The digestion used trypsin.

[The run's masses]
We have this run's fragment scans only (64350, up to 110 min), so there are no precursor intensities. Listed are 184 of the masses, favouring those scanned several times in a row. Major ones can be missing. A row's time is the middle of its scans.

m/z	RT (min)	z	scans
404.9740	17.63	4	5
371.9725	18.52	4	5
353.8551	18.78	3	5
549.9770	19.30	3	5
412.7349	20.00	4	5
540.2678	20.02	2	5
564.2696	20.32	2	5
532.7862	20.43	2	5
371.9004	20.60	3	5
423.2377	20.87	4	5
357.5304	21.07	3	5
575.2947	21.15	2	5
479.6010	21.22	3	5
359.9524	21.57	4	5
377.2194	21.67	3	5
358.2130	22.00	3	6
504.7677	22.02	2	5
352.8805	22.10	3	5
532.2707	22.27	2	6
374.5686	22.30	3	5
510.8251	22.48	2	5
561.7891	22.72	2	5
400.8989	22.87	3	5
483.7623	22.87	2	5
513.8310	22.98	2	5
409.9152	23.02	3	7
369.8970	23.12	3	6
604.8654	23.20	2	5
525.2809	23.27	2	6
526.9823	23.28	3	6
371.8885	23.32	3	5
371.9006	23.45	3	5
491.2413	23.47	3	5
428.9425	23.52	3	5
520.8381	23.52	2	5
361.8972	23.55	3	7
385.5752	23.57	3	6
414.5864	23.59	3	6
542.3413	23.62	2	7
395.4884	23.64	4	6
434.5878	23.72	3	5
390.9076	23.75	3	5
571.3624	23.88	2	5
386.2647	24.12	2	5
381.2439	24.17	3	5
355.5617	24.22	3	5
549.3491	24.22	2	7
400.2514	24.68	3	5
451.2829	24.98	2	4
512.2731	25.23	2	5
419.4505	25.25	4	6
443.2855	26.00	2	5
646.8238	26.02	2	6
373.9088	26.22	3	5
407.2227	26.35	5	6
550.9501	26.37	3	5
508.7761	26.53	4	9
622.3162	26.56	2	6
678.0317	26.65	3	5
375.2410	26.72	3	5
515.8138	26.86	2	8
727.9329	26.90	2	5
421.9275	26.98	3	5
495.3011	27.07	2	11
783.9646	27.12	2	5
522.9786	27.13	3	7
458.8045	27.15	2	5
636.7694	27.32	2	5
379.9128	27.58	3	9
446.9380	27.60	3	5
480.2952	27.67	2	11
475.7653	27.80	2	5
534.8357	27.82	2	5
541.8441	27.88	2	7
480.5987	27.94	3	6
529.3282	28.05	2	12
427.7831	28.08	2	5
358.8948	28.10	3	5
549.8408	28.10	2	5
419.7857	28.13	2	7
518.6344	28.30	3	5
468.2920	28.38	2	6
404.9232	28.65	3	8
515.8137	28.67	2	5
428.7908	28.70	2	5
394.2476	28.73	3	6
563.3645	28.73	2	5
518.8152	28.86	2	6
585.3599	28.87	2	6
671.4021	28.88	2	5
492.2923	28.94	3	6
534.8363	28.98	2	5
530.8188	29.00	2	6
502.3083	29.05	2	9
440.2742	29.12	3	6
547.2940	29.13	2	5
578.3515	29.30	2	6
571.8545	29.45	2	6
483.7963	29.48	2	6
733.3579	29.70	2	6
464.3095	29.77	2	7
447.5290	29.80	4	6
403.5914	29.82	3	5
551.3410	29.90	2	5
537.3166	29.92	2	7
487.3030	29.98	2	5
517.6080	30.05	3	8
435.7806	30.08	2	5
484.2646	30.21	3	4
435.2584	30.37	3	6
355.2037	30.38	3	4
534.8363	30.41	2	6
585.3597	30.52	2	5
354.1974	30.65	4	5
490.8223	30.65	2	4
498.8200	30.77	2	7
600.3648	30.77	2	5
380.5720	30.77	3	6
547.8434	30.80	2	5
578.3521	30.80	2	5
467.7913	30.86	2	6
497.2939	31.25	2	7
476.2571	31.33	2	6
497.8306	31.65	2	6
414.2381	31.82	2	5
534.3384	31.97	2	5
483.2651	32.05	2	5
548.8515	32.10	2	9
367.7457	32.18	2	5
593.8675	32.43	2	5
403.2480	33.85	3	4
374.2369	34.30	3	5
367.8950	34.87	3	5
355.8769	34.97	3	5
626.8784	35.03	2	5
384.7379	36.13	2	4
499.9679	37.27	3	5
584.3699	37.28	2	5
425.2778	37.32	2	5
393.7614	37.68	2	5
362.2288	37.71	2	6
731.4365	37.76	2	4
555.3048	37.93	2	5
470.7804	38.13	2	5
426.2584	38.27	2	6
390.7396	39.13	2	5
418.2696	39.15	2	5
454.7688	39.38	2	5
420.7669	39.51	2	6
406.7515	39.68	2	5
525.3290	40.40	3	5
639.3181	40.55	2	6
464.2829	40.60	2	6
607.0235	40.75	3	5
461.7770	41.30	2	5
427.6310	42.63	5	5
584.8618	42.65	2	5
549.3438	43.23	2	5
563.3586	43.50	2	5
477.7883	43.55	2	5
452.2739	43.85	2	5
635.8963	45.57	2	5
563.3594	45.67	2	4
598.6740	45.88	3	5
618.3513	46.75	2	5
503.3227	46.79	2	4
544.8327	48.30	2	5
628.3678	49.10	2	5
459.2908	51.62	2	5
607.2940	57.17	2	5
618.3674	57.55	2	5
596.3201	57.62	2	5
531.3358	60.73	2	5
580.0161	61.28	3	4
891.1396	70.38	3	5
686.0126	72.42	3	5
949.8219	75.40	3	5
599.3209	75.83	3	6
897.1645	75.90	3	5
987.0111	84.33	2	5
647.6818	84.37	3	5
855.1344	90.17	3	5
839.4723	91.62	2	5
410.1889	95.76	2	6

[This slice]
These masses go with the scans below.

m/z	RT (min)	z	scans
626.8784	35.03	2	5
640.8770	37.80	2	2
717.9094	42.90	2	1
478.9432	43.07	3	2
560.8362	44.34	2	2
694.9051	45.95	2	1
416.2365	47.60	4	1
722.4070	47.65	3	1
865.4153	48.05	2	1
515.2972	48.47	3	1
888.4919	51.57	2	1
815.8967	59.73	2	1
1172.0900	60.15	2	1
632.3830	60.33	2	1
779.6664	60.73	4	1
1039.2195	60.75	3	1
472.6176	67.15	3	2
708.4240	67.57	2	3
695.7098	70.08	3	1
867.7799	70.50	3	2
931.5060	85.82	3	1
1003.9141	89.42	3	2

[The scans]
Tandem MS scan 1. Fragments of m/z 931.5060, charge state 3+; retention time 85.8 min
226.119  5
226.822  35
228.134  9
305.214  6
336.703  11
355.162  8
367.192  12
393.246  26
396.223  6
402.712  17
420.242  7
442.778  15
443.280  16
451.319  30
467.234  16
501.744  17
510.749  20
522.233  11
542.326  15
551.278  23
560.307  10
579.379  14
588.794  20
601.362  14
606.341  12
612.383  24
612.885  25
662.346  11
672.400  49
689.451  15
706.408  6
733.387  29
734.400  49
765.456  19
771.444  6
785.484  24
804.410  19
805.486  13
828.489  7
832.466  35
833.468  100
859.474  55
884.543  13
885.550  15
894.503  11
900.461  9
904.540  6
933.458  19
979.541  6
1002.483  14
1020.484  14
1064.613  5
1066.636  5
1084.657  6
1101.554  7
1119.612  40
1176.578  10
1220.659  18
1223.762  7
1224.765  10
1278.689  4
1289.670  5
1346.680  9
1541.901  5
Explained peaks: y(1) +K[+304.2071] 451.319; y(2) +Q 579.379; y(3) +W 765.456; y(4) +E 894.503; y(6) +PQ 1119.612; y(6)(2+) 560.307; y(7) +T 1220.659; b(3) +[+304.2071]-NQD 662.346; b(4) +A 733.387; b(5) +A 804.410; b(6) +E 933.458; b(7) +S 1020.484; b(9) +VG 1176.578; b(10) +L 1289.670; b(11) +G 1346.680; y(12)-H2O(2+) 828.489; b(7)-H2O 1002.483; b(8)-H2O 1101.554; internal GLG 228.134; internal PQE 355.162; cleaved tag 305.214
Leading candidate: [+304.2071]-NQDAAESVGLGLLTPQEWQK[+304.2071] [firm, 99%]
Probably co-isolated: [+304.2071]-GPAAALVQAAYYDDVDAALTTDPNEK[+304.2071]K[+304.2071], charge 4, m/z 930.75; its peaks: b(4) 601.362; b(5) 672.400; b(6) 785.484; y(5) 1223.762

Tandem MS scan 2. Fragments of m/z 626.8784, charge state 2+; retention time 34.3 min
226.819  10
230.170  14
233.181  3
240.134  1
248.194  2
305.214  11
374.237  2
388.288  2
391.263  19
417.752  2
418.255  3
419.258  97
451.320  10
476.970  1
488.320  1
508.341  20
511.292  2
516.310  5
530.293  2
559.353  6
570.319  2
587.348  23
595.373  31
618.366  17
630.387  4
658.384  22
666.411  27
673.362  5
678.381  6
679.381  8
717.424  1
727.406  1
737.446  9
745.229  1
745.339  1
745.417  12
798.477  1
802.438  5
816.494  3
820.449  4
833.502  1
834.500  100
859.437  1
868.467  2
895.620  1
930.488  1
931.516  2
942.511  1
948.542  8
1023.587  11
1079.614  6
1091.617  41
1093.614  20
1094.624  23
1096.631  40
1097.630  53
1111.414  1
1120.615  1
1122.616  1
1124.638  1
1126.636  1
Explained peaks: y(1) +K[+304.2071] 451.320; y(2) +G 508.341; y(3) +S 595.373; y(4) +A 666.411; y(5) +A 737.446; y(6) +P 834.500; y(6)(2+) 417.752; b(1) +[+304.2071]-N 419.258; b(2) +P 516.310; b(3) +A 587.348; b(4) +A 658.384; b(5) +S 745.417; b(6) +G 802.438; y(6)-H2O 816.494; b(3)-NH3 570.319; b(5)-H2O 727.406; a(1) 391.263; a(2) 488.320; a(3) 559.353; a(4) 630.387; a(5) 717.424; parent-NH3(2+) 618.366; internal PAA 240.134; cleaved tag 305.214
Leading candidate: [+304.2071]-NPAASGK[+304.2071] [firm, 99%]

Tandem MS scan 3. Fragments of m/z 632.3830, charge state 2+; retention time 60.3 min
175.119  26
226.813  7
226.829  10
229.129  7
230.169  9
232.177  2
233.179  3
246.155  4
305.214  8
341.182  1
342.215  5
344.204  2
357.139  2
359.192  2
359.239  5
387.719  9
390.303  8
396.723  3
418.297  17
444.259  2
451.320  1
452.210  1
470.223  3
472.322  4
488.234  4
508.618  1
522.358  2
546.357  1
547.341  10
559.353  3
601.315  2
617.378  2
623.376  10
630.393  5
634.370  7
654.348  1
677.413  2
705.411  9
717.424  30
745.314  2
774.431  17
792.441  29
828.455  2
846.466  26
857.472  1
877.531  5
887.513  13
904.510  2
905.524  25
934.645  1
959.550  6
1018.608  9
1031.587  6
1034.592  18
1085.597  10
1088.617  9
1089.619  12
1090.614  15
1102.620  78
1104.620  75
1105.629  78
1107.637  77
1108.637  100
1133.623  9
Explained peaks: y(1) +R 175.119; y(2) +A 246.155; y(3) +I 359.239; y(4) +L 472.322; y(5) +S 559.353; y(6) +A 630.393; y(7) +S 717.424; y(8) +E 846.466; b(1) +[+304.2071]-I 418.297; b(2) +E 547.341; b(3) +S 634.370; b(4) +A 705.411; b(5) +S 792.441; b(6) +L 905.524; b(7) +I 1018.608; y(2)-NH3 229.129; y(3)-NH3 342.215; y(8)-H2O 828.455; b(5)-H2O 774.431; b(6)-H2O 887.513; a(1) 390.303; a(4) 677.413; a(6) 877.531; parent-H2O(2+) 623.376; internal SASL 359.192; cleaved tag 305.214
Leading candidate: [+304.2071]-IESASLIAR [firm, 99%]

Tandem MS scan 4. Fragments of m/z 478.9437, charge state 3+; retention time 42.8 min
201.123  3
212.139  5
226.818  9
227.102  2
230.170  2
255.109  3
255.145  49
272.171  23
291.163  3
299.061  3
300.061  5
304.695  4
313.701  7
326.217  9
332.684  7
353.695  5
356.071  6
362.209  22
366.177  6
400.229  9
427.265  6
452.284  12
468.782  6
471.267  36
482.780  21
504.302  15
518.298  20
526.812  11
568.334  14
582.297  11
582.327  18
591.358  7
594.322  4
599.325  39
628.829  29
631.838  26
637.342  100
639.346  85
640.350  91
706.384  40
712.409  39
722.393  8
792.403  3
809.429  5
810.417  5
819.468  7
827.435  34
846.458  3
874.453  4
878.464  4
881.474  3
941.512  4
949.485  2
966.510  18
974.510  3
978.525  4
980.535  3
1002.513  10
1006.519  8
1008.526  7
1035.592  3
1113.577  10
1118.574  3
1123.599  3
Explained peaks: y(2) +PR 272.171; y(3) +Q 400.229; y(4) +A 471.267; y(5) +Q 599.325; y(6) +I 712.409; y(7) +D 827.435; b(1) +[+304.2071]-F 452.284; b(2)(2+) +R 304.695; b(3)(2+) +D 362.209; b(5)(2+) +IQ 482.780; b(6) +A 1035.592; b(6)(2+) 518.298; b(7)(2+) +Q 582.327; y(2)-NH3 255.145; y(5)-NH3 582.297; y(7)-H2O 809.429; y(7)-NH3 810.417; y(8)-NH3 966.510; b(2)-NH3 591.358; b(3)-NH3 706.384; b(3)-NH3(2+) 353.695; b(4)-NH3 819.468
Leading candidate: [+304.2071]-FRDIQAQPR [firm, 99%]

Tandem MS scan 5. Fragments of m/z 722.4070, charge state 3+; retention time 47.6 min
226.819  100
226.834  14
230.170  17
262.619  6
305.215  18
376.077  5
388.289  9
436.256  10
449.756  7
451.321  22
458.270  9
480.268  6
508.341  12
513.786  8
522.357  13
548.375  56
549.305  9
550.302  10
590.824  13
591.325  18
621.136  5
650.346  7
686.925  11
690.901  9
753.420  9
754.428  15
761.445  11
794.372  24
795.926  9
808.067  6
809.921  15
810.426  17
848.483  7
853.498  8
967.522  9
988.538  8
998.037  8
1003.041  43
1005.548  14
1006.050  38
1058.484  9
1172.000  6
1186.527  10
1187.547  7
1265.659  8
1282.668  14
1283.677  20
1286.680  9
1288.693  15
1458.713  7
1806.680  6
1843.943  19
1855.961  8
Explained peaks: y(1) +K[+304.2071] 451.321; y(4) +STD 754.428; y(5) +V 853.498; b(5) 761.445; b(6)(2+) +H 449.756; b(7)(2+) +Q 513.786; b(8)(2+) +A 549.305; b(9)-H2O(2+) 590.824; cleaved tag 305.215; b(9)-H2O(2+) iso1 591.325
Leading candidate: [+304.2071]-VTQAGHQATIVSTDK[+304.2071] via the M+1 peak [fair, 65%] / [+304.2071]-VTQAGHQ[+0.9840]ATIVSTDK[+304.2071] [speculative, 10%]
Either deamidation, or the instrument picked a heavier isotope.

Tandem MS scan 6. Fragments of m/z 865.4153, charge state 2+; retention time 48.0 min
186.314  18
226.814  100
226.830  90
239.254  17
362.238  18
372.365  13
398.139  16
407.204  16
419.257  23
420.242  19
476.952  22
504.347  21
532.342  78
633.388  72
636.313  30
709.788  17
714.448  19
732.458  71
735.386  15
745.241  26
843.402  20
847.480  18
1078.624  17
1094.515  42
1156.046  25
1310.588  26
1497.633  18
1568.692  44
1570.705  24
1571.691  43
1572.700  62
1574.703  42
Explained peaks: y(3) +MTR 407.204; y(10) 1094.515; y(12) +TD 1310.588; b(1) +[+304.2071]-D 420.242; b(3) +TD 636.313; b(4) +V 735.386
Leading candidate: [+304.2071]-DTDVAAETSEMTR [fair, 70%]

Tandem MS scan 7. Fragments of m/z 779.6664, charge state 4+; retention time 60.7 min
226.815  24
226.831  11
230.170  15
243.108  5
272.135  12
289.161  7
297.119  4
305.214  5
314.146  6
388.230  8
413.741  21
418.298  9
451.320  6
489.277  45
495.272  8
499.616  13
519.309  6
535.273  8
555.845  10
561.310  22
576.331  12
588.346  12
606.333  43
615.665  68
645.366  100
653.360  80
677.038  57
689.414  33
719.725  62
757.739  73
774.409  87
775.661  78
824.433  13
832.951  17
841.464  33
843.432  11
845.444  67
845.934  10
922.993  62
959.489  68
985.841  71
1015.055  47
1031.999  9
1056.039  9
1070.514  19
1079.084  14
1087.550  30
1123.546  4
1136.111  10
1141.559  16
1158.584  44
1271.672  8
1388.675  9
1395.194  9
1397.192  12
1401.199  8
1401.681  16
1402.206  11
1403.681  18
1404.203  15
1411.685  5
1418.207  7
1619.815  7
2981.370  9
Explained peaks: y(2) +NR 289.161; y(3) +V 388.230; y(4) +T 489.277; y(5) +V 588.346; y(6) +G 645.366; y(7) +E 774.409; y(8) +A 845.444; y(9) +N 959.489; y(10) +Q 1087.550; y(11) +A 1158.584; y(12) +I 1271.672; y(15) +ANY 1619.815; b(1) +[+304.2071]-L 418.298; b(4)(2+) +MK[+304.2071]E 555.845; b(7)(3+) +DRD 499.616; b(9)(2+) +AN 841.464; b(9)(3+) 561.310; b(10)(2+) +Y 922.993; b(10)(3+) 615.665; b(11)(3+) +I 653.360; b(12)(2+) +A 1015.055; b(12)(3+) 677.038; b(13)(2+) +Q 1079.084; b(13)(3+) 719.725; b(14)(2+) +N 1136.111; b(14)(3+) 757.739; b(16)(3+) +AE 824.433; b(17)(3+) +G 843.432; y(2)-NH3 272.135; y(10)-NH3 1070.514; y(10)-H2O(2+) 535.273; y(11)-NH3 1141.559; b(9)-NH3(2+) 832.951; internal QN 243.108; internal AQN 314.146; cleaved tag 305.214
Leading candidate: [+304.2071]-LMK[+304.2071]EDRDANYIAQNAEGVTVNR [firm, 99%]

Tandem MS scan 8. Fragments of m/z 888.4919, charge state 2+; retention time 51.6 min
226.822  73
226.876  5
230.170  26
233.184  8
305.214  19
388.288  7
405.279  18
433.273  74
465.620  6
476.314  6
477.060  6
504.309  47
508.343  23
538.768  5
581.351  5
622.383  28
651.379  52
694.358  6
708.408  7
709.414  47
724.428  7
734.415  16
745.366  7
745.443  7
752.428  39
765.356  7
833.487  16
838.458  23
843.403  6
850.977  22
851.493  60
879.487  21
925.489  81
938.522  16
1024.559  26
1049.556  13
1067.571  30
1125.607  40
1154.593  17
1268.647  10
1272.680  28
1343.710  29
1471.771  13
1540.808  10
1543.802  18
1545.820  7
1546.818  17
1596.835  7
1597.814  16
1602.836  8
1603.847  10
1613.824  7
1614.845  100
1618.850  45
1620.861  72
Explained peaks: y(2) +K[+304.2071]G 508.343; y(3) +N 622.383; y(4) +S 709.414; y(5) +E 838.458; y(6) +S 925.489; y(7) +V 1024.559; y(8) +T 1125.607; y(9) +F 1272.680; y(10) +A 1343.710; b(1) +[+304.2071]-Q 433.273; b(2) +A 504.309; b(3) +F 651.379; b(4) +T 752.428; b(5) +V 851.493; b(6) +S 938.522; b(7) +E 1067.571; b(8) +S 1154.593; b(9) +N 1268.647; b(10)(2+) +K[+304.2071] 850.977; b(4)-H2O 734.415; b(5)-H2O 833.487; b(7)-H2O 1049.556; a(1) 405.279; a(2) 476.314; a(4) 724.428; parent-H2O(2+) 879.487; cleaved tag 305.214
Leading candidate: [+304.2071]-QAFTVSESNK[+304.2071]G [firm, 99%]

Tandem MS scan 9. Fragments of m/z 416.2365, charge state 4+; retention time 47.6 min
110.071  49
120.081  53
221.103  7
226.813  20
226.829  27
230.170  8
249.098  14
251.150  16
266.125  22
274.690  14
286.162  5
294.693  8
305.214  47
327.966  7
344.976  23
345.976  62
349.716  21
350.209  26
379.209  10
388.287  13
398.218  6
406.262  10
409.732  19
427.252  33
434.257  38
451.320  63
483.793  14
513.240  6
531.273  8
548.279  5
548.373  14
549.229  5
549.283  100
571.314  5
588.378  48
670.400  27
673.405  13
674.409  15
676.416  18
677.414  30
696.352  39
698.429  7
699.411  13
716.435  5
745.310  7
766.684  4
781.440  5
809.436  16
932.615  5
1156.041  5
Explained peaks: y(1) +K[+304.2071] 451.320; y(2) +H 588.378; y(2)(2+) 294.693; y(3) +Q 716.435; y(4)(2+) +H 427.252; y(5)(2+) +L 483.793; b(1) +[+304.2071]-E 434.257; b(2) +D 549.283; b(3) +F 696.352; b(4) +L 809.436; y(3)-H2O 698.429; y(3)-NH3 699.411; y(3)-NH3(2+) 350.209; b(2)-H2O 531.273; a(1) 406.262; a(4) 781.440; internal LH 251.150; internal HQ 266.125; internal LHQ 379.209; internal FLH 398.218; immonium H 110.071; immonium F 120.081; cleaved tag 305.214
Leading candidate: [+304.2071]-EDFLHQHK[+304.2071] [firm, 99%]

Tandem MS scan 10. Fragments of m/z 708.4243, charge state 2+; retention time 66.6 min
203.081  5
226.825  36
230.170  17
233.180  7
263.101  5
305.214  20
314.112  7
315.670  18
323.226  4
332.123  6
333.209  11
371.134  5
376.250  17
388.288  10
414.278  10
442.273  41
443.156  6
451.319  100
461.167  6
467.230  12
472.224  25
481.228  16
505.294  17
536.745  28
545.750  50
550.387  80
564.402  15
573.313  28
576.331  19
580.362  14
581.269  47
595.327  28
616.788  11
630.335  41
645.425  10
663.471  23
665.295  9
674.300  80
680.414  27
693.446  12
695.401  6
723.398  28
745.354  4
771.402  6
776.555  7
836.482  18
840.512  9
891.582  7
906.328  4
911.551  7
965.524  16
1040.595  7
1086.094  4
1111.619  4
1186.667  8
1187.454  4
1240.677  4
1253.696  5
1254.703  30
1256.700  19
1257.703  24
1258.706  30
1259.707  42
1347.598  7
Explained peaks: y(1) +K[+304.2071] 451.319; y(2) +E 580.362; y(3) +L 693.446; y(4) +F 840.512; y(5) +A 911.551; y(6) +E 1040.595; b(1) +[+304.2071]-A 376.250; b(2) +E 505.294; b(3) +A 576.331; b(4) +F 723.398; b(5) +L 836.482; b(6) +E 965.524; a(4) 695.401; cleaved tag 305.214
Leading candidate: [+304.2071]-AEAFLEK[+304.2071] [firm, 99%]

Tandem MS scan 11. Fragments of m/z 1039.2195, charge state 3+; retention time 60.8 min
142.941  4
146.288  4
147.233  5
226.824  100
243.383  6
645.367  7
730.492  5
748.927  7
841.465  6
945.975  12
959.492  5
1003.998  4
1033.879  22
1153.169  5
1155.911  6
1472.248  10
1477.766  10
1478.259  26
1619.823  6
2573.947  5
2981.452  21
Same neutral mass as scan 7, at another charge and at about the same time. Recurring here: scan 7's b(9)(2+), y(6), y(9) and y(15).
Explained peaks: y(6) 645.367; y(9) +NAE 959.492; y(15) 1619.823; y(17)(2+) +RD 945.975; b(7)(2+) 748.927; b(9)(2+) +AN 841.465
Leading candidate: [+304.2071]-LMK[+304.2071]EDRDANYIAQNAEGVTVNR [tentative, 60%]

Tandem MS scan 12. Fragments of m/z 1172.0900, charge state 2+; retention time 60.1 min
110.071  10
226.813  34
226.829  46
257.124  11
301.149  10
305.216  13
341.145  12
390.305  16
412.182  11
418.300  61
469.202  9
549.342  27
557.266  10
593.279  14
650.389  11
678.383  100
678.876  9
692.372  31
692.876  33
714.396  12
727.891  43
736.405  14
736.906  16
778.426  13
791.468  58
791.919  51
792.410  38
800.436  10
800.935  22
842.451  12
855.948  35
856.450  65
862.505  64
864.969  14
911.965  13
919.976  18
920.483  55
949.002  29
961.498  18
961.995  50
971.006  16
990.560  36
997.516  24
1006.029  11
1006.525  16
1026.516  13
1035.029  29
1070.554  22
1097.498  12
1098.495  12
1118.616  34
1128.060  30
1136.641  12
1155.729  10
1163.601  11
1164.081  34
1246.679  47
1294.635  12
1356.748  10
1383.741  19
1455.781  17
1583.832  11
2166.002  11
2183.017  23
Explained peaks: y(11) 1097.498; b(1) +[+304.2071]-L 418.300; b(2) +M 549.342; b(3) +E 678.383; b(4) +I 791.468; b(5) +A 862.505; b(6) +Q 990.560; b(7) +Q 1118.616; b(8) +Q 1246.679; b(9) +H 1383.741; b(9)(2+) 692.372; b(10)(2+) +A 727.891; b(11)(2+) +Q 791.919; b(12)(2+) +Q 855.948; b(13)(2+) +Q 919.976; b(15)(2+) +TA 1006.029; b(14)-H2O(2+) 961.498; b(14)-NH3(2+) 961.995; b(15)-NH3(2+) 997.516; a(1) 390.305; a(3) 650.389; internal QQ 257.124; internal QTA 301.149; immonium H 110.071; cleaved tag 305.216; b(9)(2+) iso1 692.876; b(12)(2+) iso1 856.450; b(15)(2+) iso1 1006.525; y(11) iso1 1098.495
Leading candidate: [+304.2071]-LMEIAQQQHAQQQTAGADA [firm, 99%]

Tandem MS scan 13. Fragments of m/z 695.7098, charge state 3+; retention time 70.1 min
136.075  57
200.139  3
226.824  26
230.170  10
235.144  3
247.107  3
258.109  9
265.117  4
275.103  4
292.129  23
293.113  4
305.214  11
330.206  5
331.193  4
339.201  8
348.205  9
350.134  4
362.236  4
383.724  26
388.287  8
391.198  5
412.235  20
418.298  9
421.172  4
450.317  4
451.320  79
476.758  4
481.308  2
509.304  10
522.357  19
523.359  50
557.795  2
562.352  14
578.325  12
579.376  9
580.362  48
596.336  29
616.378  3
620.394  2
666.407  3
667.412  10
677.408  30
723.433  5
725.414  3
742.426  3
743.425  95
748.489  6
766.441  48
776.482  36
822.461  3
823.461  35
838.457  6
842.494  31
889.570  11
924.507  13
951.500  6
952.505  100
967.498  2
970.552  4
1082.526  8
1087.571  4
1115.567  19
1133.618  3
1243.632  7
Explained peaks: y(1) +K[+304.2071] 451.320; y(2) +E 580.362; y(3) +Y 743.425; y(4) +V 842.494; y(5) +Q 970.552; y(6) +Y 1133.618; b(1) +[+304.2071]-G 362.236; b(2) +F 509.304; b(3) +S 596.336; b(5) +VA 766.441; b(6) +G 823.461; b(7) +E 952.505; b(8) +Y 1115.567; b(9) +Q 1243.632; y(2)-H2O 562.352; y(3)-H2O 725.414; b(3)-H2O 578.325; a(2) 481.308; a(7) 924.507; a(8) 1087.571; internal AGE 258.109; internal EY-CO 265.117; internal EY-H2O 275.103; internal YQ 292.129; internal EY 293.113; internal GEY 350.134; internal YQV 391.198; internal EYQ 421.172; immonium Y 136.075; cleaved tag 305.214
Leading candidate: [+304.2071]-GFSVAGEYQVYEK[+304.2071] [firm, 99%]

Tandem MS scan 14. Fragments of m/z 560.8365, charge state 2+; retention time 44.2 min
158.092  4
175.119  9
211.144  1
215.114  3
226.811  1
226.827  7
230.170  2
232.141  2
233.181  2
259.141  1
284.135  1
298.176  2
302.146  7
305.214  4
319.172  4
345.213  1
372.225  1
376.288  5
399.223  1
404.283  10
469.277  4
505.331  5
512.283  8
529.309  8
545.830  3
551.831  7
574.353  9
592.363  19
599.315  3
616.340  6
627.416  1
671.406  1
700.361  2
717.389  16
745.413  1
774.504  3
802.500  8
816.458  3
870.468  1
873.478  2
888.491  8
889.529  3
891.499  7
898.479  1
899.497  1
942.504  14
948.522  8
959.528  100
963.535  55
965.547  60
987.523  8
Explained peaks: y(1) +R 175.119; y(2) +G 232.141; y(3) +S 319.172; y(5) +PI 529.309; y(6) +S 616.340; y(7) +T 717.389; b(1) +[+304.2071]-V 404.283; b(2) +T 505.331; b(3) +S 592.363; b(5) +PI 802.500; b(6) +S 889.529; y(1)-NH3 158.092; y(2)-NH3 215.114; y(3)-NH3 302.146; y(5)-NH3 512.283; y(6)-NH3 599.315; y(7)-NH3 700.361; b(3)-H2O 574.353; b(4)-H2O 671.406; a(1) 376.288; a(5) 774.504; parent-H2O(2+) 551.831; internal SPI 298.176; internal TSPI 399.223; cleaved tag 305.214
Leading candidate: [+304.2071]-VTSPISGR [firm, 99%]

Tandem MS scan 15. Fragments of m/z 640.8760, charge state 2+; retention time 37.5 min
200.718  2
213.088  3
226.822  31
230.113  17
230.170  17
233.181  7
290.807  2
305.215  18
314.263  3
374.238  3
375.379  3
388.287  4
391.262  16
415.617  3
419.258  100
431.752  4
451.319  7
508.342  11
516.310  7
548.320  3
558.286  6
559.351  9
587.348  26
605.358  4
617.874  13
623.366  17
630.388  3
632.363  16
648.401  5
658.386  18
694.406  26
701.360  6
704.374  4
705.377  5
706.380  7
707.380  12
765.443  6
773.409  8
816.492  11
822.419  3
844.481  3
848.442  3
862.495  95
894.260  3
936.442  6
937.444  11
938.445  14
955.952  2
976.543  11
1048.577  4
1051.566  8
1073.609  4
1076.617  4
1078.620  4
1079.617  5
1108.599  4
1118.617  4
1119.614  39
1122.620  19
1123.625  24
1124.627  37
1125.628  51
Compared with scan 2, the neutral mass is about 28.00 Da heavier. Shared peaks include that scan's b(1), b(2), b(3), b(4), y(1) and y(2). Moved by the same mass: scan 2's b(5) to 773.409, y(3) to 623.366, y(4) to 694.406, y(5) to 765.443, y(6) to 862.495.
Explained peaks: y(1) +K[+304.2071] 451.319; y(2) +G 508.342; y(3) +S[+27.9949] 623.366; y(4) +A 694.406; y(5) +A 765.443; y(6) +P 862.495; y(6)(2+) 431.752; b(1) +[+304.2071]-N 419.258; b(2) +P 516.310; b(3) +A 587.348; b(4) +A 658.386; b(5) +S[+27.9949] 773.409; y(3)-H2O 605.358; y(6)-H2O 844.481; a(1) 391.262; a(3) 559.351; a(4) 630.388; parent-NH3(2+) 632.363; cleaved tag 305.215
Leading candidate: [+304.2071]-NPAAS[+27.9949]GK[+304.2071] [good, 90%]

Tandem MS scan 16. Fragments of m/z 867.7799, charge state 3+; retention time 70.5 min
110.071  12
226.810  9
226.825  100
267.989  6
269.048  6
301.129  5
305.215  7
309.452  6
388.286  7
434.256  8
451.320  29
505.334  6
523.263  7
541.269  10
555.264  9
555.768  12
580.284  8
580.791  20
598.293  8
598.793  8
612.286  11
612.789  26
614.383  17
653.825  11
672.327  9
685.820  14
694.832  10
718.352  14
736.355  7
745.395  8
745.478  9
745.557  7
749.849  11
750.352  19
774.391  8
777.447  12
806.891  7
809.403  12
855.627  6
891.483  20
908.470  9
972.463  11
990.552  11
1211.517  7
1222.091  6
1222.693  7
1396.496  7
Explained peaks: y(1) +K[+304.2071] 451.320; y(2) +Y 614.383; y(3) +Y 777.447; y(4) +N 891.483; y(5) +V 990.552; b(1) +[+304.2071]-E 434.256; b(4) +VM[+15.9949]E 809.403; b(5) +Y 972.463; b(6)(2+) +H 555.264; b(7)(2+) +N 612.286; b(8)(2+) +F 685.820; b(9)(2+) +Q 749.849; b(5)-CH4SO 908.470; a(2) 505.334; immonium H 110.071; cleaved tag 305.215; b(6)(2+) iso1 555.768
Leading candidate: [+304.2071]-EVM[+15.9949]EYHNFQLVNYYK[+304.2071] [firm, 99%]

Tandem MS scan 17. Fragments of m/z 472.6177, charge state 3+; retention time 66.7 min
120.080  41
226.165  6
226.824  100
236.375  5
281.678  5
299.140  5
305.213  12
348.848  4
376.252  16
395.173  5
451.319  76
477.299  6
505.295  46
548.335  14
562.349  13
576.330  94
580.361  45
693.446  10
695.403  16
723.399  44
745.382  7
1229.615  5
Same neutral mass as scan 10, in a different charge state and at about the same time. Recurring here: that scan's b(1), b(2), b(3), b(4), y(1), y(2) and y(3).
Explained peaks: y(1) +K[+304.2071] 451.319; y(1)(2+) 226.165; y(2) +E 580.361; y(3) +L 693.446; b(1) +[+304.2071]-A 376.252; b(2) +E 505.295; b(3) +A 576.330; b(4) +F 723.399; y(2)-H2O 562.349; y(2)-H2O(2+) 281.678; a(2) 477.299; a(3) 548.335; a(4) 695.403; immonium F 120.080; cleaved tag 305.213
Leading candidate: [+304.2071]-AEAFLEK[+304.2071] [firm, 98%]

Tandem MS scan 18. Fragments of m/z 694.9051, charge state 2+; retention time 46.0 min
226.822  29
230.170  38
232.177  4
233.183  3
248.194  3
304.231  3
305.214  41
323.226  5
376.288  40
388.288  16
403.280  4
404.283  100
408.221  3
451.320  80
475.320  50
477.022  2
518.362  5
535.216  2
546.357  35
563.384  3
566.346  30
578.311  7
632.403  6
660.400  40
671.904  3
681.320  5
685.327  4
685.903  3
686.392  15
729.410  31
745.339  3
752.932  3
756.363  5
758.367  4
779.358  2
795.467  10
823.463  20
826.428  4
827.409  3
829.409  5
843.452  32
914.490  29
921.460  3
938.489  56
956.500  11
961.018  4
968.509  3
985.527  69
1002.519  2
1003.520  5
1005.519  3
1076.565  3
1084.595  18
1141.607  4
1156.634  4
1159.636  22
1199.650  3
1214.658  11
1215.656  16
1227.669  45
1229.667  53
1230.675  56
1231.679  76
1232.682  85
Explained peaks: y(1) +K[+304.2071] 451.320; y(2) +D 566.346; y(3) +Y 729.410; y(4) +N 843.452; y(5) +A 914.490; y(6) +A 985.527; b(1) +[+304.2071]-V 404.283; b(2) +A 475.320; b(3) +A 546.357; b(4) +N 660.400; b(5) +Y 823.463; b(6) +D 938.489; y(4)-NH3 826.428; y(6)-NH3 968.509; b(6)-NH3 921.460; a(1) 376.288; a(3) 518.362; a(4) 632.403; a(5) 795.467; parent-H2O(2+) 685.903; parent-NH3(2+) 686.392; cleaved tag 305.214
Leading candidate: [+304.2071]-VAANYDK[+304.2071] [firm, 99%]

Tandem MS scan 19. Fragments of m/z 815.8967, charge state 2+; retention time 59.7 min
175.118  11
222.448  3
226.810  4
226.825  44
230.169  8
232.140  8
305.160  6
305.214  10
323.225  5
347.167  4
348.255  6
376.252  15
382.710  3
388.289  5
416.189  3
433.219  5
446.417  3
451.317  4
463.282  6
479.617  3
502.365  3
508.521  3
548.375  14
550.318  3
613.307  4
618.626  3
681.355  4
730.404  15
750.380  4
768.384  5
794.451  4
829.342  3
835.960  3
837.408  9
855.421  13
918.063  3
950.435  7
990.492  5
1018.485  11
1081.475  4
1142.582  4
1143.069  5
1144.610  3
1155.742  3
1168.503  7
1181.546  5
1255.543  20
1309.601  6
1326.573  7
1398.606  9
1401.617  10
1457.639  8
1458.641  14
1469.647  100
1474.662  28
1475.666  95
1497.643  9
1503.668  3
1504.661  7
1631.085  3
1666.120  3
Explained peaks: y(1) +R 175.118; y(4) +YQF 613.307; y(7) +SSY 950.435; y(8) +M 1081.475; y(9) +S 1168.503; y(10) +S 1255.543; b(1) +[+304.2071]-A 376.252; b(2) +S 463.282; b(3) +S 550.318; b(4) +M 681.355; b(5) +S 768.384; b(6) +S 855.421; b(7) +Y 1018.485; b(8) +Y 1181.546; b(9) +Q 1309.601; y(2)-NH3 305.160; y(3)-NH3 433.219; b(5)-H2O 750.380; b(6)-H2O 837.408; a(1) 348.255; a(7) 990.492; cleaved tag 305.214
Leading candidate: [+304.2071]-ASSMSSYYQFR [firm, 99%]

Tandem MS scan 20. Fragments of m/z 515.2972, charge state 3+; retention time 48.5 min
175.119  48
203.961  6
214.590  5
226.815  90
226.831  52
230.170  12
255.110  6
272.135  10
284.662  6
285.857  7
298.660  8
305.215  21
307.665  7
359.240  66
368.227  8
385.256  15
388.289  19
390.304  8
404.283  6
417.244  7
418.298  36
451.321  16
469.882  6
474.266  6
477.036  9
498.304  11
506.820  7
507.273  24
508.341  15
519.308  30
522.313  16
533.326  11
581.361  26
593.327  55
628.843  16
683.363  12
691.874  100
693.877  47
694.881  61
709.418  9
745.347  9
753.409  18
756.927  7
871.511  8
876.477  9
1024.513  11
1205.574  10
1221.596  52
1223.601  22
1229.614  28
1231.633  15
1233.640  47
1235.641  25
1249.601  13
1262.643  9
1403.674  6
Explained peaks: y(1) +R 175.119; y(3) +AL 359.240; y(4) +D 474.266; y(6)(2+) +MK[+304.2071] 519.308; b(2) +[+304.2071]-SD 507.273; b(5)(2+) +MK[+304.2071]D 593.327; b(6)(2+) +A 628.843; cleaved tag 305.215
Leading candidate: [+304.2071]-SDMK[+304.2071]DALR [fair, 80%]

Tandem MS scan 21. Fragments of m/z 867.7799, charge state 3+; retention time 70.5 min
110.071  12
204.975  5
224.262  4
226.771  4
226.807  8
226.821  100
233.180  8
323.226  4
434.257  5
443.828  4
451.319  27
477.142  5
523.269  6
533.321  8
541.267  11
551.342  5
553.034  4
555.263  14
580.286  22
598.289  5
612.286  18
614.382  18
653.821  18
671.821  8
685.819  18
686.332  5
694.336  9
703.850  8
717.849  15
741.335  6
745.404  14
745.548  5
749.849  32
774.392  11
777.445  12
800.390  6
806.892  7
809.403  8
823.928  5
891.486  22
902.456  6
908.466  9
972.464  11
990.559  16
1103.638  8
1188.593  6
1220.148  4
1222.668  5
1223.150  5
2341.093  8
The same precursor as scan 16 and at about the same time. Shared peaks include that scan's b(7)(2+), b(8)(2+), b(9)(2+), y(1), y(2), y(3), y(4) and y(5).
Explained peaks: y(1) +K[+304.2071] 451.319; y(2) +Y 614.382; y(3) +Y 777.445; y(4) +N 891.486; y(5) +V 990.559; y(6) +L 1103.638; b(1) +[+304.2071]-E 434.257; b(2) +V 533.321; b(4) +M[+15.9949]E 809.403; b(5) +Y 972.464; b(6)(2+) +H 555.263; b(7)(2+) +N 612.286; b(8)(2+) +F 685.819; b(9)(2+) +Q 749.849; b(4)-CH4SO 745.404; b(5)-CH4SO 908.466; b(9)-NH3(2+) 741.335; immonium H 110.071
Leading candidate: [+304.2071]-EVM[+15.9949]EYHNFQLVNYYK[+304.2071] [firm, 99%]

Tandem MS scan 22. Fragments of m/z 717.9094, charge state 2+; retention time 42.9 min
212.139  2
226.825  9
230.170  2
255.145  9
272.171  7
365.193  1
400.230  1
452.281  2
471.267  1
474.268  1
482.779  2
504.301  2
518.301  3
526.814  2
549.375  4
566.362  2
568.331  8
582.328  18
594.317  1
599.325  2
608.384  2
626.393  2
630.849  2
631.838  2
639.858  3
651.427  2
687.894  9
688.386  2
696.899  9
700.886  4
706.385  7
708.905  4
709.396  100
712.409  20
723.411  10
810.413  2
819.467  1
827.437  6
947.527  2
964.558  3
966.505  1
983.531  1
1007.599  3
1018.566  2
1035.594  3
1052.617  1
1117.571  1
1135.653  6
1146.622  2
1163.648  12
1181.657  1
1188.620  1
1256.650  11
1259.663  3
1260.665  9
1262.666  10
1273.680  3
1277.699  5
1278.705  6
The same neutral mass as scan 4, in a different charge state and at about the same time. Recurring here: that scan's b(6)(2+), b(7)(2+), y(2), y(3), y(4), y(5), y(6) and y(7).
Explained peaks: y(2) +PR 272.171; y(3) +Q 400.230; y(4) +A 471.267; y(5) +Q 599.325; y(6) +I 712.409; y(7) +D 827.437; y(8) +R 983.531; b(1) +[+304.2071]-F 452.281; b(2) +R 608.384; b(3) +D 723.411; b(5) +IQ 964.558; b(5)(2+) 482.779; b(6) +A 1035.594; b(6)(2+) 518.301; b(7) +Q 1163.648; b(7)(2+) 582.328; b(8)(2+) +P 630.849; y(2)-NH3 255.145; y(7)-NH3 810.413; y(8)-NH3 966.505; b(3)-NH3 706.385; b(4)-NH3 819.467; b(5)-NH3 947.527; b(5)-NH3(2+) 474.268; b(6)-NH3 1018.566; b(7)-NH3 1146.622; a(6) 1007.599; a(7) 1135.653; parent-H2O(2+) 708.905; parent-NH3(2+) 709.396
Leading candidate: [+304.2071]-FRDIQAQPR [firm, 99%]

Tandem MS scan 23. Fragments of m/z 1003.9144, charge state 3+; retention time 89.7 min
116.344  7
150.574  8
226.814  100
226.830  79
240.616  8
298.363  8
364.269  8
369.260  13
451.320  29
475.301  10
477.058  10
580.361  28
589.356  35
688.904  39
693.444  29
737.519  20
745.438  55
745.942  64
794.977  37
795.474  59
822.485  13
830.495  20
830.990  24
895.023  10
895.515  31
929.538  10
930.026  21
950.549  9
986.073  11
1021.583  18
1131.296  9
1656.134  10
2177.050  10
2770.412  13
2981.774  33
Explained peaks: y(1) +K[+304.2071] 451.320; y(2) +E 580.361; y(3) +L 693.444; y(4) +Q[+0.9840] 822.485; y(5) +Q 950.549; y(6) +A 1021.583; b(1) +[+304.2071]-K[+304.2071] 737.519; b(1)(2+) 369.260; b(3)(2+) +PD 475.301; b(5)(2+) +LD 589.356; b(7)(2+) +AQ 688.904; b(8)(2+) +L 745.438; b(9)(2+) +V 794.977; b(10)(2+) +A 830.495; b(11)(2+) +E 895.023; b(12)-H2O(2+) 929.538; b(12)-NH3(2+) 930.026; b(13)-H2O(2+) 986.073; b(8)(2+) iso1 745.942; b(9)(2+) iso1 795.474; b(10)(2+) iso1 830.990
Leading candidate: [+304.2071]-K[+304.2071]PDLDAQLVAESIAQQ[+0.9840]LEK[+304.2071] [good, 95%]

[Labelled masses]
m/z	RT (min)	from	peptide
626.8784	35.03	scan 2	[+304.2071]-NPAASGK[+304.2071]
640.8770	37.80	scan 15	[+304.2071]-NPAAS[+27.9949]GK[+304.2071]
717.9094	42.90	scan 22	[+304.2071]-FRDIQAQPR
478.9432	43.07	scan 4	[+304.2071]-FRDIQAQPR
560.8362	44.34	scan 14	[+304.2071]-VTSPISGR
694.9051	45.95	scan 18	[+304.2071]-VAANYDK[+304.2071]
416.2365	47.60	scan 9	[+304.2071]-EDFLHQHK[+304.2071]
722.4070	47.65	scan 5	[+304.2071]-VTQAGHQATIVSTDK[+304.2071] via the M+1 peak (uncertain)
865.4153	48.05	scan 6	[+304.2071]-DTDVAAETSEMTR (uncertain)
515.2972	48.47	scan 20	[+304.2071]-SDMK[+304.2071]DALR (uncertain)
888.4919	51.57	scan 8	[+304.2071]-QAFTVSESNK[+304.2071]G
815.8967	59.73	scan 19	[+304.2071]-ASSMSSYYQFR
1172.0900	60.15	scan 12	[+304.2071]-LMEIAQQQHAQQQTAGADA
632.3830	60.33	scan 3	[+304.2071]-IESASLIAR
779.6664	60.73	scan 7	[+304.2071]-LMK[+304.2071]EDRDANYIAQNAEGVTVNR
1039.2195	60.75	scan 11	[+304.2071]-LMK[+304.2071]EDRDANYIAQNAEGVTVNR (uncertain)
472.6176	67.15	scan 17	[+304.2071]-AEAFLEK[+304.2071]
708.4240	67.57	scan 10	[+304.2071]-AEAFLEK[+304.2071]
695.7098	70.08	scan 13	[+304.2071]-GFSVAGEYQVYEK[+304.2071]
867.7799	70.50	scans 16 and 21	[+304.2071]-EVM[+15.9949]EYHNFQLVNYYK[+304.2071]
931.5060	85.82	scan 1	[+304.2071]-NQDAAESVGLGLLTPQEWQK[+304.2071]
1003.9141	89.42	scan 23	[+304.2071]-K[+304.2071]PDLDAQLVAESIAQQ[+0.9840]LEK[+304.2071]